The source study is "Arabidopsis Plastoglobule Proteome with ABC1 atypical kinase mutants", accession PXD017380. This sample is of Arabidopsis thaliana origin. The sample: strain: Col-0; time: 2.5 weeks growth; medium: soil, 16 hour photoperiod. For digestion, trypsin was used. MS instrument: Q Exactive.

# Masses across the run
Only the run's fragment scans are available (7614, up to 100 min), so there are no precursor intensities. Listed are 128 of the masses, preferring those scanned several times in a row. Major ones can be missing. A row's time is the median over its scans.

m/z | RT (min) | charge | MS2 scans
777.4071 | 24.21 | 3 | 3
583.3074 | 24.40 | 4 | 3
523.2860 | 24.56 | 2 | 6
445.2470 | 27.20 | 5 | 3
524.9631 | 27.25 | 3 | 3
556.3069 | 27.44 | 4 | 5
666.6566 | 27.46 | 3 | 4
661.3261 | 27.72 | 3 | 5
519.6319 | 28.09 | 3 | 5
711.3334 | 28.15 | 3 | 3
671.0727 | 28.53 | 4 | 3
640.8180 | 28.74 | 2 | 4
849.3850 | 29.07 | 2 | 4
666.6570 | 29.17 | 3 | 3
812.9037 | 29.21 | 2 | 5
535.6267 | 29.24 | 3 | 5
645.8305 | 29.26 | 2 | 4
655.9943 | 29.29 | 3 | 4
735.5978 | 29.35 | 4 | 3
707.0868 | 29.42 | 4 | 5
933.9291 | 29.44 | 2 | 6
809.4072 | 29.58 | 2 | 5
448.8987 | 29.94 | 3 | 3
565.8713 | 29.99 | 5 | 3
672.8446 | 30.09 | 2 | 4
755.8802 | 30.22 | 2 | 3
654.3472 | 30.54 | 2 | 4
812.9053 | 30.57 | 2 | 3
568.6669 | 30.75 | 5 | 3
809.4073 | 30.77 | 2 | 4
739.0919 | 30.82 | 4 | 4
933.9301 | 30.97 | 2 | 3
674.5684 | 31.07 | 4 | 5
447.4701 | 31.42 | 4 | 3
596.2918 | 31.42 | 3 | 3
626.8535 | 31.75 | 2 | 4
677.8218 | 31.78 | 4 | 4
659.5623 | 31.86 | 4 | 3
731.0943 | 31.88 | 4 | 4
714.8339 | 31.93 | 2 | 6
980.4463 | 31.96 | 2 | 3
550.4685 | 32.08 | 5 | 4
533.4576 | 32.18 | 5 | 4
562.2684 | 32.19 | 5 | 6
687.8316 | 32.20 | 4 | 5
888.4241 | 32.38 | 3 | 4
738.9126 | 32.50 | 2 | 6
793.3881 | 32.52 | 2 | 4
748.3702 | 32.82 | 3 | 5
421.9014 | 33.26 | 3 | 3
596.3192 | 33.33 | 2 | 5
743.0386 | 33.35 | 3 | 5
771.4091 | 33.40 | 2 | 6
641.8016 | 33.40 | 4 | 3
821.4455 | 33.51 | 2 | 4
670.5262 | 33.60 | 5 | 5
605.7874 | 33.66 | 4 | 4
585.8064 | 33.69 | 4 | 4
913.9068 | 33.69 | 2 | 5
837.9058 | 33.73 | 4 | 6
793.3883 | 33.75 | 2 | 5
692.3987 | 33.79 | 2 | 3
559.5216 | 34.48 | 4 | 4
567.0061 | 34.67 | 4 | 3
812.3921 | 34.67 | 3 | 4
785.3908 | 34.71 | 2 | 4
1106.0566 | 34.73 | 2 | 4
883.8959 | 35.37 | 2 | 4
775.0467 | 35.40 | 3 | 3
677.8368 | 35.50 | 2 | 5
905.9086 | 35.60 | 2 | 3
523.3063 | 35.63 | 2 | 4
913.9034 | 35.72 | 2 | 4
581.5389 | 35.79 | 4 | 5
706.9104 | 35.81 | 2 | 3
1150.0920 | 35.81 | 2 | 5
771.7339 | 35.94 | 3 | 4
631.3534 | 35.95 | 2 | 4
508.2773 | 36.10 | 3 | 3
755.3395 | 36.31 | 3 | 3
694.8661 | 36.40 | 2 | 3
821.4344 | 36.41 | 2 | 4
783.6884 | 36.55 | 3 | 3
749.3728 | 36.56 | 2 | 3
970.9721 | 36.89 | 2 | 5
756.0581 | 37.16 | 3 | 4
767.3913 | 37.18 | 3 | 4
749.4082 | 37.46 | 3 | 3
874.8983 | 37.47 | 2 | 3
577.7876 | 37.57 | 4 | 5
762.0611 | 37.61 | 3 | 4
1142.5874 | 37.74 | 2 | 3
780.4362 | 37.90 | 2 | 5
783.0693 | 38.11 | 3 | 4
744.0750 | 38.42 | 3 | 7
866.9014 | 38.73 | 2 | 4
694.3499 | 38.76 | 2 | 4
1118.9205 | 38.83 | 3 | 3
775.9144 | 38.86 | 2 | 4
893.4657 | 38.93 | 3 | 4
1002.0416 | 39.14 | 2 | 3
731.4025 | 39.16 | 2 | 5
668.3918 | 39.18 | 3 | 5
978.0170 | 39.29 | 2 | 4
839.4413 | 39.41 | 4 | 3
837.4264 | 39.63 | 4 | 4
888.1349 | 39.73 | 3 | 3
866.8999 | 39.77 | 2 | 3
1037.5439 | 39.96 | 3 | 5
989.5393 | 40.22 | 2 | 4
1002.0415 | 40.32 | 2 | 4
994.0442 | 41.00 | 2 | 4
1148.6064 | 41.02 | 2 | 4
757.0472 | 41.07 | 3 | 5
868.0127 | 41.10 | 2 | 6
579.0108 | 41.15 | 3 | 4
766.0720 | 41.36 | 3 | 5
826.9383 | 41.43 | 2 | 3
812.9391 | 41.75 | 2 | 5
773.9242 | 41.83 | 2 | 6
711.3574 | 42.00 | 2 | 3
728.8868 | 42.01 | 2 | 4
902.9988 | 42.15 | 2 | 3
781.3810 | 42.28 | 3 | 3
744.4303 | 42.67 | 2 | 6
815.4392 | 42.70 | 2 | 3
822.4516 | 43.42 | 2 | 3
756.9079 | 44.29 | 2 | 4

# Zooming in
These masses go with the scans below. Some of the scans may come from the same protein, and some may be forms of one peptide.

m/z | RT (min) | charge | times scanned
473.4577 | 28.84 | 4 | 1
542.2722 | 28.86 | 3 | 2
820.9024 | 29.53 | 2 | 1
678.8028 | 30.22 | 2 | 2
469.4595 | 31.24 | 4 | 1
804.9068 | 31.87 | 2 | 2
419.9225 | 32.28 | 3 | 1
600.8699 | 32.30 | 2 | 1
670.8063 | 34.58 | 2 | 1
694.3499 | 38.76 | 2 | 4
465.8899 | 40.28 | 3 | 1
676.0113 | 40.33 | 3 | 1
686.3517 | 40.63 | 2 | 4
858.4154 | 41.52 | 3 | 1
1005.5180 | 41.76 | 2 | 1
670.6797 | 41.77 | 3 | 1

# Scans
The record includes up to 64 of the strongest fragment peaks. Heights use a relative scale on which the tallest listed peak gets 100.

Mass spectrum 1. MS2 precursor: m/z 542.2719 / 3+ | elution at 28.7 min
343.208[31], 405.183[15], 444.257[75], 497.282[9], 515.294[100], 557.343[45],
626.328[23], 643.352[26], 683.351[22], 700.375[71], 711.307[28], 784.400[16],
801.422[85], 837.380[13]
Peak identities: 515.294 = y5, 801.422 = y8, 444.257 = y4, 700.375 = y7, 343.208 = y3, 711.307 = b6, 643.352 = y6, 626.328 = y6-NH3, 683.351 = y7-NH3, 784.400 = y8-NH3, 497.282 = y5-H2O
Top hit: YLETM[+15.9949]GLTGQATAPR
How sure: very strong
Protein: Uncharacterized aarF domain-containing protein kinase At5g05200, chloroplastic (At5g05200, Q9ASX5)

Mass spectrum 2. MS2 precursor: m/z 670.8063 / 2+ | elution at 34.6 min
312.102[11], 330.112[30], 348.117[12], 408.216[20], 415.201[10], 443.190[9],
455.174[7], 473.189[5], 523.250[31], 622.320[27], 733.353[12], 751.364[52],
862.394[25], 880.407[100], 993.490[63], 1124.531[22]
Peak identities: 880.407 = y7, 993.490 = y8, 751.364 = y6, 523.250 = y4, 330.112 = b3-H2O, 622.320 = y5, 862.394 = y7-H2O, 1124.531 = y9, 733.353 = y6-H2O, 348.117 = b3, 443.190 = b4-H2O, 473.189 = EEVD internal
Top hit: ESMLEEVDFNK
How sure: very strong
Protein: Uncharacterized aarF domain-containing protein kinase At5g05200, chloroplastic (At5g05200, Q9ASX5)

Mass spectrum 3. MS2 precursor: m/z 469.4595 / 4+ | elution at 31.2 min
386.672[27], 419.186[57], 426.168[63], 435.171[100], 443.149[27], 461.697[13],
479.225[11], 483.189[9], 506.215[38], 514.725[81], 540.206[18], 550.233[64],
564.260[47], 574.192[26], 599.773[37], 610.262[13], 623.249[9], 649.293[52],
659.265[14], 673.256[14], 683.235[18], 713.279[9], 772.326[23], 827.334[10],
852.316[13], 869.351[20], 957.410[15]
Peak identities: 435.171 = y7-NH3++, 514.725 = y9++, 564.260 = y10++, 506.215 = y9-NH3++, 599.773 = y11++, 386.672 = y6++, 443.149 = y3, 574.192 = y4, 772.326 = y6, 869.351 = y7-NH3, 957.410 = y8, 673.256 = y5, 659.265 = b7-H2O
Top hit: GTNSDTTAVAANVVMDER and an aluminium ion in place of three protons (+23.958 Da), position not fixed by the fragments
How sure: weak
Protein: Uncharacterized aarF domain-containing protein kinase At5g05200, chloroplastic (At5g05200, Q9ASX5), if the peptide is right

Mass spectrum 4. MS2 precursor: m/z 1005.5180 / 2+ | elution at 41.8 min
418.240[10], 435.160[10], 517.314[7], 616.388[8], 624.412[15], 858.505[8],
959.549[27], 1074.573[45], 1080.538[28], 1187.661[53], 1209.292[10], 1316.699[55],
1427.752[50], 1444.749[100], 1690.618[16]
Peak identities: 1444.749 = y13, 1316.699 = y12, 1187.661 = y11, 1427.752 = y13-NH3, 1074.573 = y10, 959.549 = y9, 418.240 = y4, 858.505 = y8, 517.314 = y5
Top hit: MFSSIQELDTEIVVATAR
How sure: very strong
Protein: Uncharacterized aarF domain-containing protein kinase At5g05200, chloroplastic (At5g05200, Q9ASX5)

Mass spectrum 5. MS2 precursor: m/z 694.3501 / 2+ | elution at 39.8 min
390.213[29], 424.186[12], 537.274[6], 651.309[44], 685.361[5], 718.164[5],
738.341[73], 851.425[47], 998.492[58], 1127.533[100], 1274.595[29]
Peak identities: 1127.533 = y9, 738.341 = y6, 998.492 = y8, 851.425 = y7, 651.309 = y5, 1274.595 = y10, 424.186 = FEF internal, 537.274 = b4
Top hit: IFEFLSP[+15.9949]EFSR
How sure: moderate
Protein: Uncharacterized aarF domain-containing protein kinase At5g05200, chloroplastic (At5g05200, Q9ASX5), if the peptide is right

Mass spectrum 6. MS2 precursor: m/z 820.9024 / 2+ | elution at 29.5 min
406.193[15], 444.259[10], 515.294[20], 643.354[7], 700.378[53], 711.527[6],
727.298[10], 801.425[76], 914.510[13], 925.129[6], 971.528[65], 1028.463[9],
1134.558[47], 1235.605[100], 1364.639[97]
Relative to scan 1, this peptide measures about 16.00 Da heavier. Shared peaks include scan 1's y4, y5, y6, y7 and y8. Moved by the same mass: that scan's b6 to 727.298.
Peak identities: 1235.605 = y12, 1364.639 = y13, 801.425 = y8, 971.528 = y10, 700.378 = y7, 1134.558 = y11, 515.294 = y5, 406.193 = b3, 914.510 = y9, 444.259 = y4, 727.298 = b6, 643.354 = y6
Top hit: YLETM[+31.9898]GLTGQATAPR
How sure: strong
Protein: Uncharacterized aarF domain-containing protein kinase At5g05200, chloroplastic (At5g05200, Q9ASX5)

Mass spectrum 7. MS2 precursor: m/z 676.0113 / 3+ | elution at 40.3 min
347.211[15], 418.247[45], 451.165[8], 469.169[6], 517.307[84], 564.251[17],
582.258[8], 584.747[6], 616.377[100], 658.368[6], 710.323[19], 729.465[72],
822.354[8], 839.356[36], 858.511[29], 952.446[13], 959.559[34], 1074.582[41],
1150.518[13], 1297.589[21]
Relative to scan 4, the neutral mass is about 15.99 Da heavier. Recurring here: scan 4's y4, y5, y8, y9 and y10.
Peak identities: 616.377 = y6, 517.307 = y5, 729.465 = y7, 418.247 = y4, 1074.582 = y10, 839.356 = b7, 959.559 = y9, 858.511 = y8, 710.323 = b6, 564.251 = b5-H2O, 952.446 = b8, 1150.518 = b10-H2O, 582.258 = b5, 451.165 = b4-H2O, 469.169 = b4
Top hit: M[+15.9949]FSSIQELDTEIVVATAR
How sure: very strong
Protein: Uncharacterized aarF domain-containing protein kinase At5g05200, chloroplastic (At5g05200, Q9ASX5)

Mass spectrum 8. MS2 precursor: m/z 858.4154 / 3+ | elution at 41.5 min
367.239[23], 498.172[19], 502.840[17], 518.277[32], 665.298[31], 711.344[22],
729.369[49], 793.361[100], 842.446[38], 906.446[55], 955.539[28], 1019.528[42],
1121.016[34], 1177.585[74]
Peak identities: 793.361 = y7, 1177.585 = y11, 906.446 = y8, 1019.528 = y9, 842.446 = y8-CH4SO, 518.277 = y5, 665.298 = y6, 367.239 = b4-H2O
Top hit: LASIATEEYESMASALIQM[+15.9949]GATNR
How sure: strong
Protein: Uncharacterized aarF domain-containing protein kinase At5g05200, chloroplastic (At5g05200, Q9ASX5)

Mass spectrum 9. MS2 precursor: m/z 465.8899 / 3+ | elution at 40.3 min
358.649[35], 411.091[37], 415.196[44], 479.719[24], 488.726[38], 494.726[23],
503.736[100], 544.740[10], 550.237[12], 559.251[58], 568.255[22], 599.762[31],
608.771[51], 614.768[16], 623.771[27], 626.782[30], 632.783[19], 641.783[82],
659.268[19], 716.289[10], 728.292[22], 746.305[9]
Peak identities: 503.736 = y8++, 641.783 = y10++, 559.251 = y9-H2O++, 494.726 = y8-H2O++, 568.255 = y9++, 728.292 = y6-H2O, 659.268 = y5, 632.783 = y10-H2O++, 746.305 = y6
Top hit: IFEFLSPEFSR + an aluminium ion in place of three protons (+23.958 Da) (site open)
How sure: strong
Protein: Uncharacterized aarF domain-containing protein kinase At5g05200, chloroplastic (At5g05200, Q9ASX5)

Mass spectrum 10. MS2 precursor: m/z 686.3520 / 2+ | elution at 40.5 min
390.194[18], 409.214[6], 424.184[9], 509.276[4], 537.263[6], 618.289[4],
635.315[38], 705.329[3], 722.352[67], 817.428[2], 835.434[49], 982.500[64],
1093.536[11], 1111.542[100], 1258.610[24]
Peak identities: 1111.542 = y9, 722.352 = y6, 982.500 = y8, 835.434 = y7, 635.315 = y5, 1258.610 = y10, 1093.536 = y9-H2O, 424.184 = FEF internal, 409.214 = y3, 618.289 = y5-NH3, 705.329 = y6-NH3, 817.428 = y7-H2O
Top hit: IFEFLSPEFSR
How sure: very strong
Protein: Uncharacterized aarF domain-containing protein kinase At5g05200, chloroplastic (At5g05200, Q9ASX5)

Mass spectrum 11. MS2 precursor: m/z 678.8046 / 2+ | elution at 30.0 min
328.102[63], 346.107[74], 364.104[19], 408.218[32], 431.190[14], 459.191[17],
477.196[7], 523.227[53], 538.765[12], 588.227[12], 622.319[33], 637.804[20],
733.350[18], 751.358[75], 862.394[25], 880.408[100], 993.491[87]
Relative to scan 2, this peptide measures about 16.00 Da heavier. Shared peaks include that scan's y5, y6, y7 and y8.
Peak identities: 880.408 = y7, 993.491 = y8, 751.358 = y6, 346.107 = b3-H2O, 622.319 = y5, 408.218 = y3, 862.394 = y7-H2O, 733.350 = y6-H2O, 459.191 = b4-H2O, 588.227 = b5-H2O, 477.196 = b4
Top hit: ESM[+15.9949]LEEVDFNK
How sure: very strong
Protein: Uncharacterized aarF domain-containing protein kinase At5g05200, chloroplastic (At5g05200, Q9ASX5)

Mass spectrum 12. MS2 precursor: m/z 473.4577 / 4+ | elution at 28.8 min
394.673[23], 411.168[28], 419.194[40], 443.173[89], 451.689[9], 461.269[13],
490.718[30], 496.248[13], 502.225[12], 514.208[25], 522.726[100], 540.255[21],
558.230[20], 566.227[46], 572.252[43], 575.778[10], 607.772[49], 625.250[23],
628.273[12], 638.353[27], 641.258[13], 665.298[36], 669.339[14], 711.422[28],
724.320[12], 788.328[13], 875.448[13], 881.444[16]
Peak identities: none
Top hit: not identified

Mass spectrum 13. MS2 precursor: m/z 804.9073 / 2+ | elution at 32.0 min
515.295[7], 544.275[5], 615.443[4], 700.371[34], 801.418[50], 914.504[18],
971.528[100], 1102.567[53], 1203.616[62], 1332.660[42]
Against scan 1, this peptide measures about 15.99 Da lighter. Shared peaks include that scan's y5, y7 and y8.
Peak identities: 971.528 = y10, 1203.616 = y12, 1102.567 = y11, 801.418 = y8, 1332.660 = y13, 700.371 = y7, 914.504 = y9, 515.295 = y5
Top hit: YLETMGLTGQATAPR
How sure: very strong
Protein: Uncharacterized aarF domain-containing protein kinase At5g05200, chloroplastic (At5g05200, Q9ASX5)

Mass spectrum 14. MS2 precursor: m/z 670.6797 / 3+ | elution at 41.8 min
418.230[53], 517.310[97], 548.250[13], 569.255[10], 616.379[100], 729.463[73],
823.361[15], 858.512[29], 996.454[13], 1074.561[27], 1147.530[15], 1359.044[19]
Same neutral mass as scan 4, in a different charge state and at about the same time. Shared peaks include that scan's y5, y8 and y10.
Peak identities: 616.379 = y6, 517.310 = y5, 729.463 = y7, 858.512 = y8, 1074.561 = y10, 823.361 = b7, 548.250 = b5-H2O
Top hit: MFSSIQELDTEIVVATAR
How sure: strong
Protein: Uncharacterized aarF domain-containing protein kinase At5g05200, chloroplastic (At5g05200, Q9ASX5)

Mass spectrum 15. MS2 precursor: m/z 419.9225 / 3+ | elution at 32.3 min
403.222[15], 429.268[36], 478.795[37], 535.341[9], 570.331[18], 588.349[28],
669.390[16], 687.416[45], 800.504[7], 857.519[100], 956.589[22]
Peak identities: 857.519 = y7, 687.416 = y5, 478.795 = y8++, 429.268 = y7++, 588.349 = y4, 956.589 = y8, 570.331 = y4-H2O, 403.222 = y3, 535.341 = y9++, 800.504 = y6
Top hit: TSLVGIVK[+57.0215]DIR
How sure: moderate
Protein: Uncharacterized aarF domain-containing protein kinase At5g05200, chloroplastic (At5g05200, Q9ASX5), if the peptide is right

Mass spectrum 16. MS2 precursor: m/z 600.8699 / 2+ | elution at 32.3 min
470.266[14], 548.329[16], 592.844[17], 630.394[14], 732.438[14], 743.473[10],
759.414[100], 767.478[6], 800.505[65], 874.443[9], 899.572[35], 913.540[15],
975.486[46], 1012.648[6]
Peak identities: 800.505 = y7, 899.572 = y8, 913.540 = b9, 630.394 = y5, 743.473 = y6, 1012.648 = y9
Top hit: TSLVGIVKDIR
How sure: very strong
Protein: Uncharacterized aarF domain-containing protein kinase At5g05200, chloroplastic (At5g05200, Q9ASX5)

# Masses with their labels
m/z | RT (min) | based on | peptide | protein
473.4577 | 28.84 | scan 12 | unknown | -
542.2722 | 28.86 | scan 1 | YLETM[+15.9949]GLTGQATAPR | At5g05200
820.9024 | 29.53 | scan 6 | YLETM[+31.9898]GLTGQATAPR | At5g05200
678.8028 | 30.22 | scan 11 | ESM[+15.9949]LEEVDFNK | At5g05200
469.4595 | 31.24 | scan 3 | GTNSDTTAVAANVVMDER and an aluminium ion in place of three protons (+23.958 Da), position not fixed by the fragments (only a guess) | At5g05200, if the peptide is right
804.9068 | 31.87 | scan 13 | YLETMGLTGQATAPR | At5g05200
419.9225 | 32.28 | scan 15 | TSLVGIVK[+57.0215]DIR (uncertain) | At5g05200, if the peptide is right
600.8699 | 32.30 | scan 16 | TSLVGIVKDIR | At5g05200
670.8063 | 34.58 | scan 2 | ESMLEEVDFNK | At5g05200
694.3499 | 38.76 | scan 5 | IFEFLSP[+15.9949]EFSR (uncertain) | At5g05200, if the peptide is right
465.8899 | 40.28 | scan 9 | IFEFLSPEFSR and an aluminium ion in place of three protons (+23.958 Da), position not fixed by the fragments | At5g05200
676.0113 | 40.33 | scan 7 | M[+15.9949]FSSIQELDTEIVVATAR | At5g05200
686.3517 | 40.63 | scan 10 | IFEFLSPEFSR | At5g05200
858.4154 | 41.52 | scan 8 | LASIATEEYESMASALIQM[+15.9949]GATNR | At5g05200
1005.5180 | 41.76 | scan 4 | MFSSIQELDTEIVVATAR | At5g05200
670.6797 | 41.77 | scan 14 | MFSSIQELDTEIVVATAR | At5g05200

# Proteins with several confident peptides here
- Scans 1, 2, 4, 6, 7, 8, 9, 10, 11, 13, 14 and 16: 6 peptides of Uncharacterized aarF domain-containing protein kinase At5g05200, chloroplastic (At5g05200, Q9ASX5). These scans cover residues 247-279, 290-304, 399-422 and 436-453 of its 540 residues. Scans 3, 5 and 15 may belong here too.